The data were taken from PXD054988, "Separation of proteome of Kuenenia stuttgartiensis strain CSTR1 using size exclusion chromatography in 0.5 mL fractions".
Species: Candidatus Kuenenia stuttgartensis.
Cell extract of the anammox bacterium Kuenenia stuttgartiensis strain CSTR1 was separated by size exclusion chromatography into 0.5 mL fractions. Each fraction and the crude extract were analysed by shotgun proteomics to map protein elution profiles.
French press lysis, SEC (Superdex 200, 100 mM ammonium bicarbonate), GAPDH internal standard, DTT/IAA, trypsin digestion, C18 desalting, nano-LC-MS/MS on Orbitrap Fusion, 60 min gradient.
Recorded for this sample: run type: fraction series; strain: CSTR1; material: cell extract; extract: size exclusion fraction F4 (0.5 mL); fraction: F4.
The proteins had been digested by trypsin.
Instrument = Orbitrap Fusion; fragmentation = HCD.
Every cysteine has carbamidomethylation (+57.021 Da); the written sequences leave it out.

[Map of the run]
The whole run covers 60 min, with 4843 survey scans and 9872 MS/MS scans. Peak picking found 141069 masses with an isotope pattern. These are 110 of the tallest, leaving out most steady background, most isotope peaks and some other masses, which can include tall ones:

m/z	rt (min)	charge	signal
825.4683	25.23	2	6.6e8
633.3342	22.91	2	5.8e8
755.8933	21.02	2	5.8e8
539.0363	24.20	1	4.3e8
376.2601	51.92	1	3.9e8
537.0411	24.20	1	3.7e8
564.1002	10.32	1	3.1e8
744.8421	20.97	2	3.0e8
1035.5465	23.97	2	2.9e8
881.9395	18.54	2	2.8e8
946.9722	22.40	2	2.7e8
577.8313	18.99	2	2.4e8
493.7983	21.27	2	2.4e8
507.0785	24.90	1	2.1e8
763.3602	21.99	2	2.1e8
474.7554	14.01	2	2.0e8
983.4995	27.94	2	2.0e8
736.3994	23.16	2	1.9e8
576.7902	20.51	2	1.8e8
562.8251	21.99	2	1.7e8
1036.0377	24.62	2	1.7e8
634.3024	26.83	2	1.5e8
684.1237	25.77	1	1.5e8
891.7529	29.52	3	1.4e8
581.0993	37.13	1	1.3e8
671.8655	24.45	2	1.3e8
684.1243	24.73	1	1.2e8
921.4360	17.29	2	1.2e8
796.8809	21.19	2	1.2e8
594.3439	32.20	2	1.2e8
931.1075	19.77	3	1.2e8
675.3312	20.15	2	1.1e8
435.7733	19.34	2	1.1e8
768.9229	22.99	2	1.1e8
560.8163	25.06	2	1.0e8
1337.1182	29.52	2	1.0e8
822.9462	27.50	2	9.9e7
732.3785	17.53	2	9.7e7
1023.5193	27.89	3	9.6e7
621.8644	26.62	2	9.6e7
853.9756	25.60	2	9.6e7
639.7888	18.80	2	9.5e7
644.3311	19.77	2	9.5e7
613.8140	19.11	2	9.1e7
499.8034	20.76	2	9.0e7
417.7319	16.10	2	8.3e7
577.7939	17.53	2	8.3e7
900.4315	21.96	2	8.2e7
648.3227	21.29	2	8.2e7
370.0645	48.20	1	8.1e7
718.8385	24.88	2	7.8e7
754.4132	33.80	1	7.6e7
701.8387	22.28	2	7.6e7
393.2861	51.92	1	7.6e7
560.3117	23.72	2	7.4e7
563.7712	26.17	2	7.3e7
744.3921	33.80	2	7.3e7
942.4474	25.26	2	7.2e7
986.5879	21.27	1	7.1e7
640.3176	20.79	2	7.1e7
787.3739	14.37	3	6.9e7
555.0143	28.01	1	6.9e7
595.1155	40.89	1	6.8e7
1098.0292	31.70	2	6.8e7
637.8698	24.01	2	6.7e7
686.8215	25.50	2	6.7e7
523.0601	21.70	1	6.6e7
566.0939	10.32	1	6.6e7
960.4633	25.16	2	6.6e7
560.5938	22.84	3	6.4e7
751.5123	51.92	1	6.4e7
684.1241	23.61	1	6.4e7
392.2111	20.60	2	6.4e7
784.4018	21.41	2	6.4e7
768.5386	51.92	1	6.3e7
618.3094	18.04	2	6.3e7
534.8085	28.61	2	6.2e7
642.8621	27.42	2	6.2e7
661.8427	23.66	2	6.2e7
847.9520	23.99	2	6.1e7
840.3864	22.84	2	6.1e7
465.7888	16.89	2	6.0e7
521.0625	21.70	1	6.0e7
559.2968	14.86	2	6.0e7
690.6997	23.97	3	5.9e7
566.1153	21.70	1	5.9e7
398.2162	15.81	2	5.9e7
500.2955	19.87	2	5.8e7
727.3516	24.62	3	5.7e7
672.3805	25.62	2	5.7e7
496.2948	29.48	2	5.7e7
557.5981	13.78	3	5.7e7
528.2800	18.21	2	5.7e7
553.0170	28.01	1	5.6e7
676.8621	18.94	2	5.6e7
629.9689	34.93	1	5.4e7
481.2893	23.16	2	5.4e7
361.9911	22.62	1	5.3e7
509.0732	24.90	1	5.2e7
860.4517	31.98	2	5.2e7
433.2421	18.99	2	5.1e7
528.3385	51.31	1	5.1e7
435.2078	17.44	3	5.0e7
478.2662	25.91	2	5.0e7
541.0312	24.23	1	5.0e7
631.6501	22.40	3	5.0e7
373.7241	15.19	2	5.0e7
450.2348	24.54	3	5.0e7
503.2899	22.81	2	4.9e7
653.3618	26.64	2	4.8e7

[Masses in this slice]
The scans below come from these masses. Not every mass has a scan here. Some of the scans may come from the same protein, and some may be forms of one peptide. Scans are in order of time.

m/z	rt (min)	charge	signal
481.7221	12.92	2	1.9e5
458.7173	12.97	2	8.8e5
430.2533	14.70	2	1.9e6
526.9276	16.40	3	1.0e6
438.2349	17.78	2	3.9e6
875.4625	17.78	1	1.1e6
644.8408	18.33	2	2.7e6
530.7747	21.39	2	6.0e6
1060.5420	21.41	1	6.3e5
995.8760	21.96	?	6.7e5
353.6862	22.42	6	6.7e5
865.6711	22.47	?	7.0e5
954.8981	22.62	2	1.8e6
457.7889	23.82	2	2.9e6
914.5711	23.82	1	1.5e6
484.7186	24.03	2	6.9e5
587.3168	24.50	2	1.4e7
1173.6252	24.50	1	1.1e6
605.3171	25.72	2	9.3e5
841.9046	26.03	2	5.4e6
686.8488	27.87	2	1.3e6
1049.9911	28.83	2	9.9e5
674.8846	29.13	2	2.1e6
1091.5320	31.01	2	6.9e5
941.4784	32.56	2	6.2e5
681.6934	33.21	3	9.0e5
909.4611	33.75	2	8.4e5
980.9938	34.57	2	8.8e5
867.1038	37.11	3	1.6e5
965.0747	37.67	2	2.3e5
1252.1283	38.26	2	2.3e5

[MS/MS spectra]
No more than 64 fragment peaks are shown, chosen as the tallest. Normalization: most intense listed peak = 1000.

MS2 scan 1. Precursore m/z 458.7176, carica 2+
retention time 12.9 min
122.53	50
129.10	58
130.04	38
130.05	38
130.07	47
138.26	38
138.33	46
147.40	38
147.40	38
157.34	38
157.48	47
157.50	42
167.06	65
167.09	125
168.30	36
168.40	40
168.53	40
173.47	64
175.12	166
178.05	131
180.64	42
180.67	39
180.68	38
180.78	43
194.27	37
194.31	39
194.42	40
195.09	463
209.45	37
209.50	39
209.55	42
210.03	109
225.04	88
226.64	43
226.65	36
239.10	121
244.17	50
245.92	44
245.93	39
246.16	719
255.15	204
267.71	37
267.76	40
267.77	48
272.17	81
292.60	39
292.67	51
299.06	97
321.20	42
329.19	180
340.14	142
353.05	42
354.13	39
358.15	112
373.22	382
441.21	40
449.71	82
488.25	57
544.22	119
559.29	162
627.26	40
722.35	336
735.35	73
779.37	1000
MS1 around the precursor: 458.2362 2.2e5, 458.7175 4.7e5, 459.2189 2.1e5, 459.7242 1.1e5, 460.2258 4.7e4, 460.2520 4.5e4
Identified fragments: 167.09 -> a2, 175.12 -> y1, 195.09 -> b2, 255.15 -> y2-NH3, 272.17 -> y2, 340.14 -> b3-H2O, 358.15 -> b3, 373.22 -> y3, 449.71 -> precursor-H2O²⁺, 488.25 -> y4, 544.22 -> b5, 559.29 -> y5, 627.26 -> b6-H2O, 722.35 -> y6, 779.37 -> y7
Potential peptides:
#1 HGYADTPR | 99%
Protein: Putative cytochrome b6 (qcrB, Q1Q5P0, Kuenenia stuttgartiensis)

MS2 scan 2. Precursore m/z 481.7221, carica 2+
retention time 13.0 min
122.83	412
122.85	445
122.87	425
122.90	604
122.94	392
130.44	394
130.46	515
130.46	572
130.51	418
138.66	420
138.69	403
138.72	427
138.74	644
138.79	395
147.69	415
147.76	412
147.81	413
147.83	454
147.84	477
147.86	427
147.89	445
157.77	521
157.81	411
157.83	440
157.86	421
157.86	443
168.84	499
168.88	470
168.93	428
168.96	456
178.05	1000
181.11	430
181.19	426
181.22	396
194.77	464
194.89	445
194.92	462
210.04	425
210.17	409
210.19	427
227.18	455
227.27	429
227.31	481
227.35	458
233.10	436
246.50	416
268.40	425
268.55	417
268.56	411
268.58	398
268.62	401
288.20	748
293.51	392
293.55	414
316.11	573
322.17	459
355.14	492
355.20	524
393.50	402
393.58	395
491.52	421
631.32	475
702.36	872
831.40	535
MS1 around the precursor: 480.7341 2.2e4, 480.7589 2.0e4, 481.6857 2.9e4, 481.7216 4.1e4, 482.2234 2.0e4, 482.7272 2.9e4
Identified fragments: 233.10 -> a2, 288.20 -> y2, 631.32 -> y5, 702.36 -> y6, 831.40 -> y7
Potential peptides:
#1 MEANNDIR | 70%
Protein: Putative cytochrome b6 (qcrB, Q1Q5P0, Kuenenia stuttgartiensis), if the peptide is right

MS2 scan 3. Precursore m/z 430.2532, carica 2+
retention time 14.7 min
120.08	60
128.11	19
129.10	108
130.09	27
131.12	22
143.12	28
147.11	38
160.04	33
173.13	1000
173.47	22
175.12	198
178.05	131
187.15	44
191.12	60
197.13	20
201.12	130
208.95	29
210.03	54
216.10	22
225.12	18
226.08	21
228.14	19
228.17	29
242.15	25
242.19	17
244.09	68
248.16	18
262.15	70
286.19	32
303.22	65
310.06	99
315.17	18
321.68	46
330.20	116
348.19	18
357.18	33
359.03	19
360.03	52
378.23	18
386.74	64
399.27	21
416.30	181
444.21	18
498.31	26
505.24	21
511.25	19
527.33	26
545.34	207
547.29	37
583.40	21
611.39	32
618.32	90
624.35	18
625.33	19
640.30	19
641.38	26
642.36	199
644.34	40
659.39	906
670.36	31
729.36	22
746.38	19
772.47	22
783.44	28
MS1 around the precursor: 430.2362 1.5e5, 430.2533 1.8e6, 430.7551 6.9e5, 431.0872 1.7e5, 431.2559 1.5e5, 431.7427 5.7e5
Identified fragments: 173.13 -> a2, 175.12 -> y1, 201.12 -> b2, 216.10 -> int NE-CO, 226.08 -> int NE-H2O, 228.14 -> int LN, 242.19 -> int LK, 244.09 -> int NE, 286.19 -> y2-NH3, 303.22 -> y2, 315.17 -> b3, 321.68 -> y5-NH3²⁺, 330.20 -> y5²⁺, 357.18 -> int LNE, 378.23 -> y6-NH3²⁺, 386.74 -> y6²⁺, 399.27 -> y3-NH3, 416.30 -> y3, 444.21 -> b4, 527.33 -> y4-H2O, 545.34 -> y4, 641.38 -> y5-H2O, 642.36 -> y5-NH3, 659.39 -> y5, 772.47 -> y6
Potential peptides:
#1 SLNELKR | 99%
Protein: Putative cytochrome b6 (qcrB, Q1Q5P0, Kuenenia stuttgartiensis)

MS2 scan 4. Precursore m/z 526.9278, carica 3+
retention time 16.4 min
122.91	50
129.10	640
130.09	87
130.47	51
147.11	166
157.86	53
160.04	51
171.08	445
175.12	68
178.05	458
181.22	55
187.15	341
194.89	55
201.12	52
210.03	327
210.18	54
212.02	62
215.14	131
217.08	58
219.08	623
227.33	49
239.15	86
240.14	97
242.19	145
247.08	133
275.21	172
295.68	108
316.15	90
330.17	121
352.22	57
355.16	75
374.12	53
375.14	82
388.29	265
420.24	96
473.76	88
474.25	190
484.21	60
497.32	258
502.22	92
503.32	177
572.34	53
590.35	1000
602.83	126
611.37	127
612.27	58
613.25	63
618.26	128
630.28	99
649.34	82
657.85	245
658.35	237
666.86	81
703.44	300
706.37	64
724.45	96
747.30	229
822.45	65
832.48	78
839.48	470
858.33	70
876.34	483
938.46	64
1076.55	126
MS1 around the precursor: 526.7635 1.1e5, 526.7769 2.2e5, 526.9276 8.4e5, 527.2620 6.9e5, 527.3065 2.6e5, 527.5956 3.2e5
Identified fragments: 129.10 -> y1-H2O, 130.09 -> y1-NH3, 147.11 -> y1, 201.12 -> int IS, 219.08 -> a2, 242.19 -> int LK, 247.08 -> b2, 275.21 -> y2, 295.68 -> y5²⁺, 316.15 -> int ISD, 330.17 -> int EIS, 352.22 -> y6²⁺, 374.12 -> int DEE, 375.14 -> b3, 388.29 -> y3, 502.22 -> int KDEE, 503.32 -> y4, 572.34 -> y5-H2O, 590.35 -> y5, 602.83 -> y10²⁺, 618.26 -> b5, 657.85 -> y11-H2O²⁺, 658.35 -> y11-NH3²⁺, 666.86 -> y11²⁺, 703.44 -> y6, 747.30 -> b6, 832.48 -> y7, 858.33 -> b7-H2O, 876.34 -> b7, 1076.55 -> y9
Potential peptides:
#1 DMQKDEEISDLKK | 99%
Protein: Exported protein (KsCSTR_36010, A0A6G7GTP1, Kuenenia stuttgartiensis)

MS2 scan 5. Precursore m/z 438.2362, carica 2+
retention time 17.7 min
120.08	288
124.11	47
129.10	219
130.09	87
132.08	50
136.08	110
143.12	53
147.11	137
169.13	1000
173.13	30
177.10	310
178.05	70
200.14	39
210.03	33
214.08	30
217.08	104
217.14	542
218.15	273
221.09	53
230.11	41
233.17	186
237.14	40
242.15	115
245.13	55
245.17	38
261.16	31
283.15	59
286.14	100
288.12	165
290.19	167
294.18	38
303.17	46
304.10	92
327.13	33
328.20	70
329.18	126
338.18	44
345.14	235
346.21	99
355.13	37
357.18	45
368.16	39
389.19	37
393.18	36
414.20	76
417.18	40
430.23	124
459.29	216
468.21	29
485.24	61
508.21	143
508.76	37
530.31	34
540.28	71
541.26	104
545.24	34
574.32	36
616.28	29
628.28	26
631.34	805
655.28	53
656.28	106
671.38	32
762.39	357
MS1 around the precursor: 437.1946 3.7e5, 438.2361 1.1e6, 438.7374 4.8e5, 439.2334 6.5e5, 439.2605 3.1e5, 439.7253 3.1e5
Identified fragments: 129.10 -> y1-H2O, 130.09 -> y1-NH3, 147.11 -> y1, 200.14 -> y2-H2O, 217.14 -> a2, 218.15 -> y2, 245.13 -> b2, 286.14 -> int GDL, 304.10 -> int MGD, 328.20 -> y3-H2O, 329.18 -> y3-NH3, 346.21 -> y3, 357.18 -> int DLQ, 389.19 -> a4, 414.20 -> int GDLQ, 417.18 -> b4, 459.29 -> y4, 574.32 -> y5, 631.34 -> y6, 762.39 -> y7
Potential peptides:
#1 LMGDLQAK | 99%
Protein: Polymer-forming cytoskeletal (KsCSTR_41370, A0A6G7GVB6, Kuenenia stuttgartiensis)

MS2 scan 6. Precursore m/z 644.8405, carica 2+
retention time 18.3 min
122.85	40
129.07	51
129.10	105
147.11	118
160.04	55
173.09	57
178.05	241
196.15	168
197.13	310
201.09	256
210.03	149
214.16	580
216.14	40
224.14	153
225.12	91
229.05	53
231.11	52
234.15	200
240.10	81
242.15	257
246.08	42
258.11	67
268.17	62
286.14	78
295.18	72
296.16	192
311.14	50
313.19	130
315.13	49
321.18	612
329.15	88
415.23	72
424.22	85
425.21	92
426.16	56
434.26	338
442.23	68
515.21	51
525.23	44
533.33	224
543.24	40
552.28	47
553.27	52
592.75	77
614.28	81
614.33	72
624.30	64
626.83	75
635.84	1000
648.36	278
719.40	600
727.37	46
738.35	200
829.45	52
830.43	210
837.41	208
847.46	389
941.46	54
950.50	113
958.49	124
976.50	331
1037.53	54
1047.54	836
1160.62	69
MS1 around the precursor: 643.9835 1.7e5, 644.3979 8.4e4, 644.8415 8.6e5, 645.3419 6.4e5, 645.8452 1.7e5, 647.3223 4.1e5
Identified fragments: 129.10 -> y1-H2O, 147.11 -> y1, 173.09 -> int AE-CO, 201.09 -> int AE, 214.16 -> a2, 216.14 -> y2-H2O, 224.14 -> b2-H2O, 225.12 -> b2-NH3, 234.15 -> y2, 240.10 -> int EQ-H2O, 242.15 -> b2, 258.11 -> int EQ, 286.14 -> int ADV, 295.18 -> b3-H2O, 296.16 -> b3-NH3, 311.14 -> int AEQ-H2O, 313.19 -> b3, 315.13 -> int QAD, 321.18 -> y3, 329.15 -> int AEQ, 415.23 -> y8-H2O²⁺, 424.22 -> b4-H2O, 425.21 -> b4-NH3, 434.26 -> y4, 442.23 -> b4, 533.33 -> y5, 552.28 -> b5-H2O, 553.27 -> b5-NH3, 624.30 -> b6-NH3, 635.84 -> precursor-H2O²⁺, 648.36 -> y6, 719.40 -> y7, 738.35 -> b7-H2O, 829.45 -> y8-H2O, 830.43 -> y8-NH3, 837.41 -> b8-H2O, 847.46 -> y8, 950.50 -> b9-H2O, 958.49 -> y9-H2O, 976.50 -> y9, 1037.53 -> b10-H2O, 1047.54 -> y10, 1160.62 -> y11
Potential peptides:
#1 QLAEQADVISSK | 99%
Protein: Exported protein (KsCSTR_36010, A0A6G7GTP1, Kuenenia stuttgartiensis)

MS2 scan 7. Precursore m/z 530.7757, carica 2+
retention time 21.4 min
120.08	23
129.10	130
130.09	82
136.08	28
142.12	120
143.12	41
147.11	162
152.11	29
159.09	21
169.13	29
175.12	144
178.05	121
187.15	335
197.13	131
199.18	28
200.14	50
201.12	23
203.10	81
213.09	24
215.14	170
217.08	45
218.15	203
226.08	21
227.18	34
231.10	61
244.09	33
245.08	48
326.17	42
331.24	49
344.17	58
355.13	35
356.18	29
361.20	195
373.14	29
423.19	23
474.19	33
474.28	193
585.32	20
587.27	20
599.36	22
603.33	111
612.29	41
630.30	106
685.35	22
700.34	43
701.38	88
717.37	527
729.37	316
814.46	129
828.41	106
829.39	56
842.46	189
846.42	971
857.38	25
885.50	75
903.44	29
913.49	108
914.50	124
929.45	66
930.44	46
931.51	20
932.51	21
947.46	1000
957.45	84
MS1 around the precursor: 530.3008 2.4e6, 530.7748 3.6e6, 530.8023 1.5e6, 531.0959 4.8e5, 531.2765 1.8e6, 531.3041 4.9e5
Identified fragments: 159.09 -> imm(W), 175.12 -> y1, 187.15 -> a2, 197.13 -> b2-H2O, 203.10 -> int TE-CO, 213.09 -> int TE-H2O, 215.14 -> b2, 226.08 -> int EN-H2O, 231.10 -> int TE, 244.09 -> int EN, 326.17 -> b3-H2O, 344.17 -> y2-NH3, 355.13 -> int ENE-H2O, 361.20 -> y2, 373.14 -> int ENE, 474.19 -> int TENE, 474.28 -> y3, 585.32 -> y4-H2O, 587.27 -> b5, 603.33 -> y4, 717.37 -> y5, 828.41 -> y6-H2O, 829.39 -> y6-NH3, 846.42 -> y6, 929.45 -> y7-H2O, 930.44 -> y7-NH3, 947.46 -> y7
Potential peptides:
#1 ITENEIWR | 99%
Protein: Putative cytochrome b6 (qcrB, Q1Q5P0, Kuenenia stuttgartiensis)

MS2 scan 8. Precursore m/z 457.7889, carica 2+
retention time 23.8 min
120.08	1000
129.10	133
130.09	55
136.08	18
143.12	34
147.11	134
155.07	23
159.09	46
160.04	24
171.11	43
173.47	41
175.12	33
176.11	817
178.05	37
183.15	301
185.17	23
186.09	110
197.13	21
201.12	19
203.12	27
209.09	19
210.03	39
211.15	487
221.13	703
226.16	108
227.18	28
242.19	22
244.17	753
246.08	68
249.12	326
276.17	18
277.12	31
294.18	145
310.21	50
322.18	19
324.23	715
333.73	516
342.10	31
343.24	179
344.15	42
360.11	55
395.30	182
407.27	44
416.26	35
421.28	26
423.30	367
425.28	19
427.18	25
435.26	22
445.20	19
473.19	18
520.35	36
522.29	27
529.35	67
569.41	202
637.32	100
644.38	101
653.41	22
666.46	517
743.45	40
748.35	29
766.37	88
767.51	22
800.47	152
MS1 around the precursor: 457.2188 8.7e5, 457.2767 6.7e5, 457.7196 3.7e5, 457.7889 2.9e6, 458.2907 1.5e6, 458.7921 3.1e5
Identified fragments: 120.08 -> imm(F), 129.10 -> y1-H2O, 130.09 -> y1-NH3, 147.11 -> y1, 183.15 -> int PL-CO, 197.13 -> int VP, 211.15 -> int PL, 221.13 -> a2, 226.16 -> y2-H2O, 227.18 -> int LI, 244.17 -> y2, 249.12 -> b2, 310.21 -> int IVP, 324.23 -> int PLI, 333.73 -> y6²⁺, 343.24 -> y3, 423.30 -> int PLIV, 425.28 -> int TPLI, 520.35 -> int PLIVP, 569.41 -> y5, 653.41 -> b6-H2O, 666.46 -> y6, 767.51 -> y7
Potential peptides:
#1 FTPLIVPK | 90%
Protein: Putative membrane protein (KsCSTR_25970, Q1Q762, Kuenenia stuttgartiensis)
Apparently also in the isolation window: IGVDILQR (2+, m/z 457.28): 171.11 -> b2, 175.12 -> y1, 416.26 -> y3, 529.35 -> y4, 644.38 -> y5, 743.45 -> y6, 800.47 -> y7

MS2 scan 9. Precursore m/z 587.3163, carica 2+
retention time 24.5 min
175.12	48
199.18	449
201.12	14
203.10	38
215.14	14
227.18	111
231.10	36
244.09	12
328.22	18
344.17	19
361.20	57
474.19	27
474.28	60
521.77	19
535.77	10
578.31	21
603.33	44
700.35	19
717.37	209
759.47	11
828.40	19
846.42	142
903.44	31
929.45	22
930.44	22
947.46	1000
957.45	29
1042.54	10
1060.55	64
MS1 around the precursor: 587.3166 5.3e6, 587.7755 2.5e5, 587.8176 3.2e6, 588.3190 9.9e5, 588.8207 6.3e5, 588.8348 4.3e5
Compared with scan 7, the neutral mass is about 113.08 Da heavier. The peaks in common include scan 7's y1, y2, y3, y4, y5, y6 and y7. Shifted by that mass: that scan's b2 to 328.22 (b3 here).
Identified fragments: 175.12 -> y1, 199.18 -> a2, 203.10 -> int TE-CO, 215.14 -> int IT, 227.18 -> b2, 231.10 -> int TE, 244.09 -> int EN, 328.22 -> b3, 344.17 -> y2-NH3, 361.20 -> y2, 474.19 -> int TENE, 474.28 -> y3, 521.77 -> y8-H2O²⁺, 578.31 -> precursor-H2O²⁺, 603.33 -> y4, 717.37 -> y5, 828.40 -> y6-H2O, 846.42 -> y6, 929.45 -> y7-H2O, 930.44 -> y7-NH3, 947.46 -> y7, 1042.54 -> y8-H2O, 1060.55 -> y8
Potential peptides:
#1 LITENEIWR | 99%
Protein: Putative cytochrome b6 (qcrB, Q1Q5P0, Kuenenia stuttgartiensis)

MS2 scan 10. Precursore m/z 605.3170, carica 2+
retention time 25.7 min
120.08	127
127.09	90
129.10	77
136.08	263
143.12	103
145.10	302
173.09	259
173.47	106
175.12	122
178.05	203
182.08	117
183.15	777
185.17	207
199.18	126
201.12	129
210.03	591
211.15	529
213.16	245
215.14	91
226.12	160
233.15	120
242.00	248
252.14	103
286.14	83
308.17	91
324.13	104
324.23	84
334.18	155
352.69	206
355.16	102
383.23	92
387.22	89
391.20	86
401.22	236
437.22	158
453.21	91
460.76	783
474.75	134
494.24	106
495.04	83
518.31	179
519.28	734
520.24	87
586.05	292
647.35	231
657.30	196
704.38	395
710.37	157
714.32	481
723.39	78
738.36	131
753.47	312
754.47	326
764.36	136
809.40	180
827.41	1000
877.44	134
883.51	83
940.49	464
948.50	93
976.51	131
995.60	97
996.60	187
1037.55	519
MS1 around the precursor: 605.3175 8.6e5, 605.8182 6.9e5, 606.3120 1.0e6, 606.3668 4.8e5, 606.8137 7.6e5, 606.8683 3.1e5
Identified fragments: 120.08 -> imm(F), 145.10 -> a2, 173.09 -> b2, 252.14 -> b3-H2O, 308.17 -> int LGH, 324.13 -> int GHE, 324.23 -> int PLL, 334.18 -> y3, 383.23 -> b4, 391.20 -> y4, 401.22 -> b8-H2O²⁺, 437.22 -> int LGHE, 518.31 -> int PLLGH, 519.28 -> y10²⁺, 520.24 -> y5, 647.35 -> int PLLGHE, 657.30 -> y6, 714.32 -> y7, 809.40 -> y8-H2O, 827.41 -> y8, 940.49 -> y9, 1037.55 -> y10
Potential peptides:
#1 ATPLLGHEGPFA | 99%
Protein: Putative cytochrome b6 (qcrB, Q1Q5P0, Kuenenia stuttgartiensis)

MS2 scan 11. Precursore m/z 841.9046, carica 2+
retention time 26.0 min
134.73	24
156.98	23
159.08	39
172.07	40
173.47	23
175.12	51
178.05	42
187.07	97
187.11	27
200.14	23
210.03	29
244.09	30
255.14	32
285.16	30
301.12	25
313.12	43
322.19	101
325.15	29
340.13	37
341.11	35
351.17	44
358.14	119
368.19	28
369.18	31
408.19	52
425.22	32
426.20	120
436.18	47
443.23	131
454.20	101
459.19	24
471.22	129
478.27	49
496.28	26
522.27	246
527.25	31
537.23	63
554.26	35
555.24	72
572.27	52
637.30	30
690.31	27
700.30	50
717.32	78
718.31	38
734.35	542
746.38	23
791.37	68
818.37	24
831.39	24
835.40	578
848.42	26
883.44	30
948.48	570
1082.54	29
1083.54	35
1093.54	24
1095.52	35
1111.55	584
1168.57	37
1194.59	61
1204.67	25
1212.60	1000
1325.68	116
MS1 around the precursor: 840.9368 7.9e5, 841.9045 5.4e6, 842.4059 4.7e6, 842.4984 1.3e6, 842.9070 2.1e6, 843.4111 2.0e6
Identified fragments: 159.08 -> a2, 172.07 -> int GN, 175.12 -> y1, 187.07 -> b2, 244.09 -> b3, 285.16 -> int GNI, 301.12 -> int EGN, 322.19 -> y2, 340.13 -> b4-H2O, 341.11 -> b4-NH3, 358.14 -> b4, 443.23 -> a5, 454.20 -> b5-NH3, 471.22 -> b5, 522.27 -> y4, 554.26 -> b6-H2O, 555.24 -> b6-NH3, 572.27 -> b6, 637.30 -> y5, 717.32 -> b7-H2O, 718.31 -> b7-NH3, 734.35 -> y6, 818.37 -> y7-NH3, 831.39 -> b8-NH3, 835.40 -> y7, 848.42 -> b8, 948.48 -> y8, 1093.54 -> y9-H2O, 1111.55 -> y9, 1194.59 -> y10-H2O, 1212.60 -> y10, 1325.68 -> y11
Potential peptides:
#1 GEGNITYLTPDAEFR | 99%
Protein: Polymer-forming cytoskeletal (KsCSTR_41370, A0A6G7GVB6, Kuenenia stuttgartiensis)

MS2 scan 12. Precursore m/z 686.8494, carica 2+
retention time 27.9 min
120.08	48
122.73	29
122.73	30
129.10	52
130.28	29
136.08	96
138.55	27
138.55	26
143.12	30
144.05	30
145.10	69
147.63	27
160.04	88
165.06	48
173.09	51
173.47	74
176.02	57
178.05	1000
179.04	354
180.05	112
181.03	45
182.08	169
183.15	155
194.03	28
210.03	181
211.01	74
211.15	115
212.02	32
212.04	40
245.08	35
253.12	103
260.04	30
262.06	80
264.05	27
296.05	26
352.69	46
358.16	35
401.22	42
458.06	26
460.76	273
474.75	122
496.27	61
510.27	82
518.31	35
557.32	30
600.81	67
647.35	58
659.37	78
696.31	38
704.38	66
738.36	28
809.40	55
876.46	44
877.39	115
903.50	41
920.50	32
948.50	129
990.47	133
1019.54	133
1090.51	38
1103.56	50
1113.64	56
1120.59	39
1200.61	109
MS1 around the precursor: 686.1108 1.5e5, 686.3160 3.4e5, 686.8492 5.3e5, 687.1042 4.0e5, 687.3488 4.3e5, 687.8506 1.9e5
Against scan 10, the neutral mass is about 163.06 Da heavier. Shared peaks include scan 10's b2. Shifted by that mass, divided by the ion's charge: scan 10's y7 to 877.39 (y8 here), y8 to 990.47 (y9 here), y9 to 1103.56 (y10 here), y10 to 1200.61 (y11 here), y10²⁺ to 600.81 (y11²⁺ here).
Identified fragments: 120.08 -> imm(F), 136.08 -> imm(Y), 145.10 -> a2, 173.09 -> b2, 182.08 -> y1, 253.12 -> y2, 401.22 -> b8-H2O²⁺, 518.31 -> int PLLGH, 600.81 -> y11²⁺, 647.35 -> int PLLGHE, 876.46 -> b9, 877.39 -> y8, 990.47 -> y9, 1103.56 -> y10, 1120.59 -> b11, 1200.61 -> y11
Potential peptides:
#1 ATPLLGHEGPFAY | 99%
Protein: Putative cytochrome b6 (qcrB, Q1Q5P0, Kuenenia stuttgartiensis)

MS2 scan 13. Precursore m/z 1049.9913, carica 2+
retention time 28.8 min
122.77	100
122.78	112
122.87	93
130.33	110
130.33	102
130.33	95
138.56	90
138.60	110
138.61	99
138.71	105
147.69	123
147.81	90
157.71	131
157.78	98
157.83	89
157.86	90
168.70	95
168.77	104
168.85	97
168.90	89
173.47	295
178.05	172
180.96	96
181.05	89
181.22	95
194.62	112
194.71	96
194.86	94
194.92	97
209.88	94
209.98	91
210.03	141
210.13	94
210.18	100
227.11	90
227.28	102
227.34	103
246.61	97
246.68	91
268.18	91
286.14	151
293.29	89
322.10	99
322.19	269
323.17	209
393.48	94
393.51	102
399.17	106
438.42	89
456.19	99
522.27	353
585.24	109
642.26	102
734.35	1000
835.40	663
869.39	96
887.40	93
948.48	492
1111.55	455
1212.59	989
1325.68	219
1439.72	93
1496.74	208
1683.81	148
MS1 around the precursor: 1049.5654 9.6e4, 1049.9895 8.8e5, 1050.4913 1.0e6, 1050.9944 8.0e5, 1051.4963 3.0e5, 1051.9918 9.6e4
Against scan 11, this peptide measures about 416.17 Da heavier. Shared peaks include scan 11's y2, y4, y6, y7, y8, y9, y10 and y11. Shifted by that mass: scan 11's b5 to 887.40 (b9 here).
Identified fragments: 286.14 -> b3, 322.19 -> y2, 399.17 -> b4-H2O, 456.19 -> b5-H2O, 522.27 -> y4, 585.24 -> b6-H2O, 642.26 -> b7-H2O, 734.35 -> y6, 835.40 -> y7, 869.39 -> b9-H2O, 887.40 -> b9, 948.48 -> y8, 1111.55 -> y9, 1212.59 -> y10, 1325.68 -> y11, 1439.72 -> y12, 1496.74 -> y13
Potential peptides:
#1 EVGMGEGNITYLTPDAEFR | 99%
Protein: Polymer-forming cytoskeletal (KsCSTR_41370, A0A6G7GVB6, Kuenenia stuttgartiensis)

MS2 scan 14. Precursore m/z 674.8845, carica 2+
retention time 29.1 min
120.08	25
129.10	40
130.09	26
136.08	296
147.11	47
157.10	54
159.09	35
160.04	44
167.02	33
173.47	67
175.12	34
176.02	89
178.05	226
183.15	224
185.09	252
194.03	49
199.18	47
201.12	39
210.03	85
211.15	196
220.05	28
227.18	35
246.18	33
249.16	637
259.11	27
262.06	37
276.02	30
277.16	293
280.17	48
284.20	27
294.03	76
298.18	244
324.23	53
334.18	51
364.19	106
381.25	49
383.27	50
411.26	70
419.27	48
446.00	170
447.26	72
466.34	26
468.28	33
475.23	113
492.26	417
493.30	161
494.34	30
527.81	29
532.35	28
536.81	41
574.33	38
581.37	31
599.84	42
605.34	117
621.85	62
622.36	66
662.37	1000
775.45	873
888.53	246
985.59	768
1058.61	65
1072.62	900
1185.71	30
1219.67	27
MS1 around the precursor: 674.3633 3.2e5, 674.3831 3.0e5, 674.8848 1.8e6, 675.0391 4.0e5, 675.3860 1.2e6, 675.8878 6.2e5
Identified fragments: 136.08 -> imm(Y), 157.10 -> int SP-CO, 175.12 -> y1, 183.15 -> int PI-CO, 185.09 -> int SP, 199.18 -> int II-CO, 201.12 -> int IS, 211.15 -> int PI, 227.18 -> int II, 249.16 -> a2, 277.16 -> b2, 280.17 -> int ISP-H2O, 284.20 -> int IIG, 298.18 -> int ISP, 324.23 -> int PII, 364.19 -> b3, 381.25 -> int PIIG, 411.26 -> int ISPI, 475.23 -> y4-NH3, 492.26 -> y4, 493.30 -> y9²⁺, 494.34 -> int PIIGL, 527.81 -> y10-H2O²⁺, 536.81 -> y10²⁺, 574.33 -> b5, 605.34 -> y5, 662.37 -> y6, 775.45 -> y7, 888.53 -> y8, 985.59 -> y9, 1072.62 -> y10, 1185.71 -> y11
Potential peptides:
#1 YISPIIGLPGYR | 99%
Protein: Putative membrane protein (KsCSTR_25970, Q1Q762, Kuenenia stuttgartiensis)

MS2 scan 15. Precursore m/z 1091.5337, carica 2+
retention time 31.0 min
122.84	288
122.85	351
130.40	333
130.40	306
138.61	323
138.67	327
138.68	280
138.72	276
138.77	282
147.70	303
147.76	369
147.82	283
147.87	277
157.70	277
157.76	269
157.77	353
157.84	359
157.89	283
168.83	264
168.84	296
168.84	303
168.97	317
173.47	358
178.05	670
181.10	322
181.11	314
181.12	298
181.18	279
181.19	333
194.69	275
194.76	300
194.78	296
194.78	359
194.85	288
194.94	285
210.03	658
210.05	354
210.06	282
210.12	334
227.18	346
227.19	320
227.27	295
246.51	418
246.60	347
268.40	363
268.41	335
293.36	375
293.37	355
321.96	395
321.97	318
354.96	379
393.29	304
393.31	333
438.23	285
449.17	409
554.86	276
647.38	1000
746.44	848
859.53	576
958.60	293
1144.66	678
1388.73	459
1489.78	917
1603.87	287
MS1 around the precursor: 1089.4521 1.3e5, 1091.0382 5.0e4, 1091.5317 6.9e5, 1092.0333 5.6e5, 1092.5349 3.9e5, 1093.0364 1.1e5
Identified fragments: 449.17 -> b4, 647.38 -> y7, 746.44 -> y8, 859.53 -> y9, 958.60 -> y10, 1144.66 -> y12, 1388.73 -> y14, 1489.78 -> y15
Potential peptides:
#1 FDGEMLTDEGEVIVGSTGVVK | 90%
Protein: Polymer-forming cytoskeletal (KsCSTR_41370, A0A6G7GVB6, Kuenenia stuttgartiensis)

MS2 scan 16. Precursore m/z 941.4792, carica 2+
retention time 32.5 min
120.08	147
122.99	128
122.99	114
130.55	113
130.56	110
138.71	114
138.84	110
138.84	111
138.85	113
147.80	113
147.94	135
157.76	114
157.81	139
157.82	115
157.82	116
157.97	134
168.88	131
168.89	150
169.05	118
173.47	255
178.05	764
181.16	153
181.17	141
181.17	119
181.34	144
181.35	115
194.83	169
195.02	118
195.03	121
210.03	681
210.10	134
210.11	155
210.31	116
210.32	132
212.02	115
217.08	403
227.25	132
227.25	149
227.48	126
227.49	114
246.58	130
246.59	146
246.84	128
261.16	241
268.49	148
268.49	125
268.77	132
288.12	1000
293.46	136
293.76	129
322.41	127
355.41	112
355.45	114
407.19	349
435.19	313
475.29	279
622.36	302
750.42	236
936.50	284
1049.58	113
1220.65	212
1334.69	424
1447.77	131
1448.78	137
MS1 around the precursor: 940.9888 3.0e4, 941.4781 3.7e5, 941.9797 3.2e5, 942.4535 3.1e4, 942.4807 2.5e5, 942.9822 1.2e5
Identified fragments: 120.08 -> imm(F), 217.08 -> b2, 261.16 -> y2, 288.12 -> b3, 407.19 -> a4, 435.19 -> b4, 475.29 -> y4, 622.36 -> y5, 750.42 -> y6, 936.50 -> y7, 1049.58 -> y8, 1220.65 -> y10, 1334.69 -> y11, 1447.77 -> y12, 1448.78 -> y12 isotope
Potential peptides:
#1 TDAFINGNLWQFTINK | 99%
Protein: Putative membrane protein (KsCSTR_25970, Q1Q762, Kuenenia stuttgartiensis)

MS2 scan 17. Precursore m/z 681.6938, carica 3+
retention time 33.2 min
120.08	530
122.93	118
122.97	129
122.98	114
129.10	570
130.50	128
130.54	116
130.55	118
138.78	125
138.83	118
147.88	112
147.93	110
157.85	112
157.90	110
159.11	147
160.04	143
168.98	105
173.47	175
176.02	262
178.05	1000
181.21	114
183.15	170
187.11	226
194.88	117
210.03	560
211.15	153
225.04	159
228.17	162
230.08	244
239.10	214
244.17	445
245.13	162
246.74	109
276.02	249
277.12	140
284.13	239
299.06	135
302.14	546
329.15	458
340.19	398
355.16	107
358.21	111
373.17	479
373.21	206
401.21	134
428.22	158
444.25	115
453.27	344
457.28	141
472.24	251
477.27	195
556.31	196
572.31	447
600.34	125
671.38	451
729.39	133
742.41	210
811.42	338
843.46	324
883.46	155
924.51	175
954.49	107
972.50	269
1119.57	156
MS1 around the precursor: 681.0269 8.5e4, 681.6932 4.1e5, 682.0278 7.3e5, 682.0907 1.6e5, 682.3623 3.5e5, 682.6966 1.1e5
Identified fragments: no assignments
Potential peptides: no confident match

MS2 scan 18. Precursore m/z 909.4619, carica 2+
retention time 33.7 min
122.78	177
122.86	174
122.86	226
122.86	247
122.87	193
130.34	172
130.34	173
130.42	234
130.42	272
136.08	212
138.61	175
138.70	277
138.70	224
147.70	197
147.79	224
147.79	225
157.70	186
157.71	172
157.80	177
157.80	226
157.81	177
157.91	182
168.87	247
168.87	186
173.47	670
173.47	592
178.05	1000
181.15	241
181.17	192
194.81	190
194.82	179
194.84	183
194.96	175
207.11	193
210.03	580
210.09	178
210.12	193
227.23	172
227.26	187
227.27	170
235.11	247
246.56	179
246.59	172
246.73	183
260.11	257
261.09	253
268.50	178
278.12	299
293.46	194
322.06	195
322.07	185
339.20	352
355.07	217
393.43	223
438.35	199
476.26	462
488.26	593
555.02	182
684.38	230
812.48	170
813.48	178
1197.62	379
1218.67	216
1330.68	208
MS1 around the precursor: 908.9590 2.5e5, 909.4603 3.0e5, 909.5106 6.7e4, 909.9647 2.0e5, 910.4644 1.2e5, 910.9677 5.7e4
Identified fragments: 136.08 -> imm(Y), 207.11 -> a2, 235.11 -> b2, 476.26 -> y4
Potential peptides:
#1 AYADTVDLMYVVPFGR as its M+1 isotope | 30%
Protein: Putative cytochrome b6 (qcrB, Q1Q5P0, Kuenenia stuttgartiensis), if the peptide is right

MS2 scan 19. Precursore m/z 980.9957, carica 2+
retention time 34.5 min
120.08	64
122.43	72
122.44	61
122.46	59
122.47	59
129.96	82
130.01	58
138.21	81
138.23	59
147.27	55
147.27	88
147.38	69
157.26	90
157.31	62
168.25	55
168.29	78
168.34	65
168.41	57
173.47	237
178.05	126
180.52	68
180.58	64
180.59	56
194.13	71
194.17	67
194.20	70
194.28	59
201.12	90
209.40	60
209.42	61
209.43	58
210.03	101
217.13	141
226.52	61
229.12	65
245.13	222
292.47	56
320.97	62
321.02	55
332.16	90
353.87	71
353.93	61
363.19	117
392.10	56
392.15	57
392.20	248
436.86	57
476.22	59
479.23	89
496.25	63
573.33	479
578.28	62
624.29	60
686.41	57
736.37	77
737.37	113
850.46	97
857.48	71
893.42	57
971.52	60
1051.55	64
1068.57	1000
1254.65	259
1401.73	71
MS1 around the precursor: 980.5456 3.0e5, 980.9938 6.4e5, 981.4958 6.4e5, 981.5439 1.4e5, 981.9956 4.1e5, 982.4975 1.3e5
Identified fragments: 120.08 -> imm(F), 201.12 -> a2, 229.12 -> b2, 332.16 -> int SPF, 363.19 -> y3, 392.20 -> int PFF, 479.23 -> int SPFF, 496.25 -> int PNGNL, 573.33 -> y5, 578.28 -> int PFFW, 686.41 -> y6, 857.48 -> y8, 893.42 -> b7, 971.52 -> y9, 1051.55 -> y10-NH3, 1068.57 -> y10, 1254.65 -> y11, 1401.73 -> y12
Potential peptides:
#1 DISPFFWPNGNLPISEK | 99%
Protein: Putative membrane protein (KsCSTR_25970, Q1Q762, Kuenenia stuttgartiensis)

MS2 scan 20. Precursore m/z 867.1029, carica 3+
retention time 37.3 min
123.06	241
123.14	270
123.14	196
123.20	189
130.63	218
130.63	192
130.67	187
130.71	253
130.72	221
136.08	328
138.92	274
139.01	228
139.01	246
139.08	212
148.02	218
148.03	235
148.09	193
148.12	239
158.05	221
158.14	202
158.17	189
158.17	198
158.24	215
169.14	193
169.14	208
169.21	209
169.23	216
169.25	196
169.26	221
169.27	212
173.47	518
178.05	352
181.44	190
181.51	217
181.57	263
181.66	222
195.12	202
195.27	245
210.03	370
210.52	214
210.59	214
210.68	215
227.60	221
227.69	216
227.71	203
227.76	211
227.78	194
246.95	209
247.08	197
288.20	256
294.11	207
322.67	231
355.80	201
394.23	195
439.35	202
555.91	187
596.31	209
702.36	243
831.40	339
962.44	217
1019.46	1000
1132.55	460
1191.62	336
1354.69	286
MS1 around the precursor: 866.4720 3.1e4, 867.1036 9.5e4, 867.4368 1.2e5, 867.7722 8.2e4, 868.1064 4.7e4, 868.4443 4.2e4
Identified fragments: 136.08 -> imm(Y), 288.20 -> y2, 596.31 -> b12²⁺, 702.36 -> y6, 831.40 -> y7, 962.44 -> y8, 1019.46 -> y9, 1132.55 -> y10, 1191.62 -> b12, 1354.69 -> b13
Potential peptides:
#1 ATPLLGHEGPFAYILGMEANNDIR | 90%
Protein: Putative cytochrome b6 (qcrB, Q1Q5P0, Kuenenia stuttgartiensis)

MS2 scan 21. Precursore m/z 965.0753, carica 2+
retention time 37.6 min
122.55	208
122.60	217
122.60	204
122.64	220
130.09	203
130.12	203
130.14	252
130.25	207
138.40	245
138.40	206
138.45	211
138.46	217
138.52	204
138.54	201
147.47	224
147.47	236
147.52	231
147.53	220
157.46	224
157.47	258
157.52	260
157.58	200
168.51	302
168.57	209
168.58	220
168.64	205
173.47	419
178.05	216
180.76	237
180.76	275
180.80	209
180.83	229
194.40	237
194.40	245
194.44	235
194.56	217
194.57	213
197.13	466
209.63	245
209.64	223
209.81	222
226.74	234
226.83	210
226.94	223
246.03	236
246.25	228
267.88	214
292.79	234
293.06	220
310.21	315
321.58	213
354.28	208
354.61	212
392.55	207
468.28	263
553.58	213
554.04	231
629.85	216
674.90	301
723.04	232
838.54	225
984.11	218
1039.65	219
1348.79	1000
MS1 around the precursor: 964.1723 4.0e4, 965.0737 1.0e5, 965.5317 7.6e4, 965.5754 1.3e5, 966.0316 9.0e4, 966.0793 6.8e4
Identified fragments: no assignments
Potential peptides: unknown

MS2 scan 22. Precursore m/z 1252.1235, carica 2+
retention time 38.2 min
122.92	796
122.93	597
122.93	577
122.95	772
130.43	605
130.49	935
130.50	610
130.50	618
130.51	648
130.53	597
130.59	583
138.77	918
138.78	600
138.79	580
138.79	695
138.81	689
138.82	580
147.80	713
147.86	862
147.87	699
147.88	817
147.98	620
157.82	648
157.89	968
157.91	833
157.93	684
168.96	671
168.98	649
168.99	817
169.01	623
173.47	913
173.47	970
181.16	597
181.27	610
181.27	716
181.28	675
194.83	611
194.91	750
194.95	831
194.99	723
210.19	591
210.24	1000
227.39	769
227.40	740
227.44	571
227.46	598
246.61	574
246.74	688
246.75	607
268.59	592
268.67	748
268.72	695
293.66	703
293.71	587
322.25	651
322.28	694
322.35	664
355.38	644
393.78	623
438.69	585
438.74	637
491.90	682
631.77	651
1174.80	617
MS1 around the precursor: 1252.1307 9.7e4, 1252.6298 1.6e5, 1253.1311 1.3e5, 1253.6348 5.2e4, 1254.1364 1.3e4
Identified fragments: no assignments
Potential peptides: not identified

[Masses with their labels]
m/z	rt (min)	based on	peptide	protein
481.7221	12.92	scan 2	MEANNDIR (uncertain)	qcrB, if the peptide is right
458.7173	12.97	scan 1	HGYADTPR	qcrB
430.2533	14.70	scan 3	SLNELKR	qcrB
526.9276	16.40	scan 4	DMQKDEEISDLKK	Exported protein (A0A6G7GTP1)
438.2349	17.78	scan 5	LMGDLQAK	Polymer-forming cytoskeletal (A0A6G7GVB6)
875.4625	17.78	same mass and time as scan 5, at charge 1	LMGDLQAK	Polymer-forming cytoskeletal (A0A6G7GVB6)
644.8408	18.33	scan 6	QLAEQADVISSK	Exported protein (A0A6G7GTP1)
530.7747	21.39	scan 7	ITENEIWR	qcrB
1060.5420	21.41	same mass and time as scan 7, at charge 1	ITENEIWR	qcrB
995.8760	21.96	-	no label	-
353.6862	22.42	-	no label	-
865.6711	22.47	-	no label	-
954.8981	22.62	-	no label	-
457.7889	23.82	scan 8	FTPLIVPK	Putative membrane protein (Q1Q762)
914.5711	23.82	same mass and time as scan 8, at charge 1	FTPLIVPK	Putative membrane protein (Q1Q762)
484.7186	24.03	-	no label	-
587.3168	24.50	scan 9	LITENEIWR	qcrB
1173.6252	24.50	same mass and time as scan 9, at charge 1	LITENEIWR	qcrB
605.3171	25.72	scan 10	ATPLLGHEGPFA	qcrB
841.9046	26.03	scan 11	GEGNITYLTPDAEFR	Polymer-forming cytoskeletal (A0A6G7GVB6)
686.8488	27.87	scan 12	ATPLLGHEGPFAY	qcrB
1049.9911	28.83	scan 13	EVGMGEGNITYLTPDAEFR	Polymer-forming cytoskeletal (A0A6G7GVB6)
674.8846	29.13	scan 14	YISPIIGLPGYR	Putative membrane protein (Q1Q762)
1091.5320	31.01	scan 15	FDGEMLTDEGEVIVGSTGVVK	Polymer-forming cytoskeletal (A0A6G7GVB6)
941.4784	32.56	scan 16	TDAFINGNLWQFTINK	Putative membrane protein (Q1Q762)
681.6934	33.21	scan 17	no label	-
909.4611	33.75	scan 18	AYADTVDLMYVVPFGR as its M+1 isotope (only a guess)	qcrB, if the peptide is right
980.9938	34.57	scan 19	DISPFFWPNGNLPISEK	Putative membrane protein (Q1Q762)
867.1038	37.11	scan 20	ATPLLGHEGPFAYILGMEANNDIR	qcrB
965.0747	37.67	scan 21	no label	-
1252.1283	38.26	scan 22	no label	-

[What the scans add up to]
- Scans 1, 3, 7, 9, 10, 12 and 20: 7 peptides of Putative cytochrome b6 (qcrB, Q1Q5P0, Kuenenia stuttgartiensis). These scans cover residues 3-18, 23-30 and 183-206 of its 256 residues. Scans 2 and 18 may belong here too.
- Scans 4 and 6: 2 peptides of Exported protein (KsCSTR_36010, A0A6G7GTP1, Kuenenia stuttgartiensis). These scans cover residues 55-79 of its 491 residues.
- Scans 5, 11, 13 and 15: 4 peptides of Polymer-forming cytoskeletal (KsCSTR_41370, A0A6G7GVB6, Kuenenia stuttgartiensis). These scans cover residues 24-42, 57-77 and 109-116 of its 153 residues.
- Scans 8, 14, 16 and 19: 4 peptides of Putative membrane protein (KsCSTR_25970, Q1Q762, Kuenenia stuttgartiensis). These scans cover residues 118-125, 137-148, 343-358 and 369-385 of its 556 residues.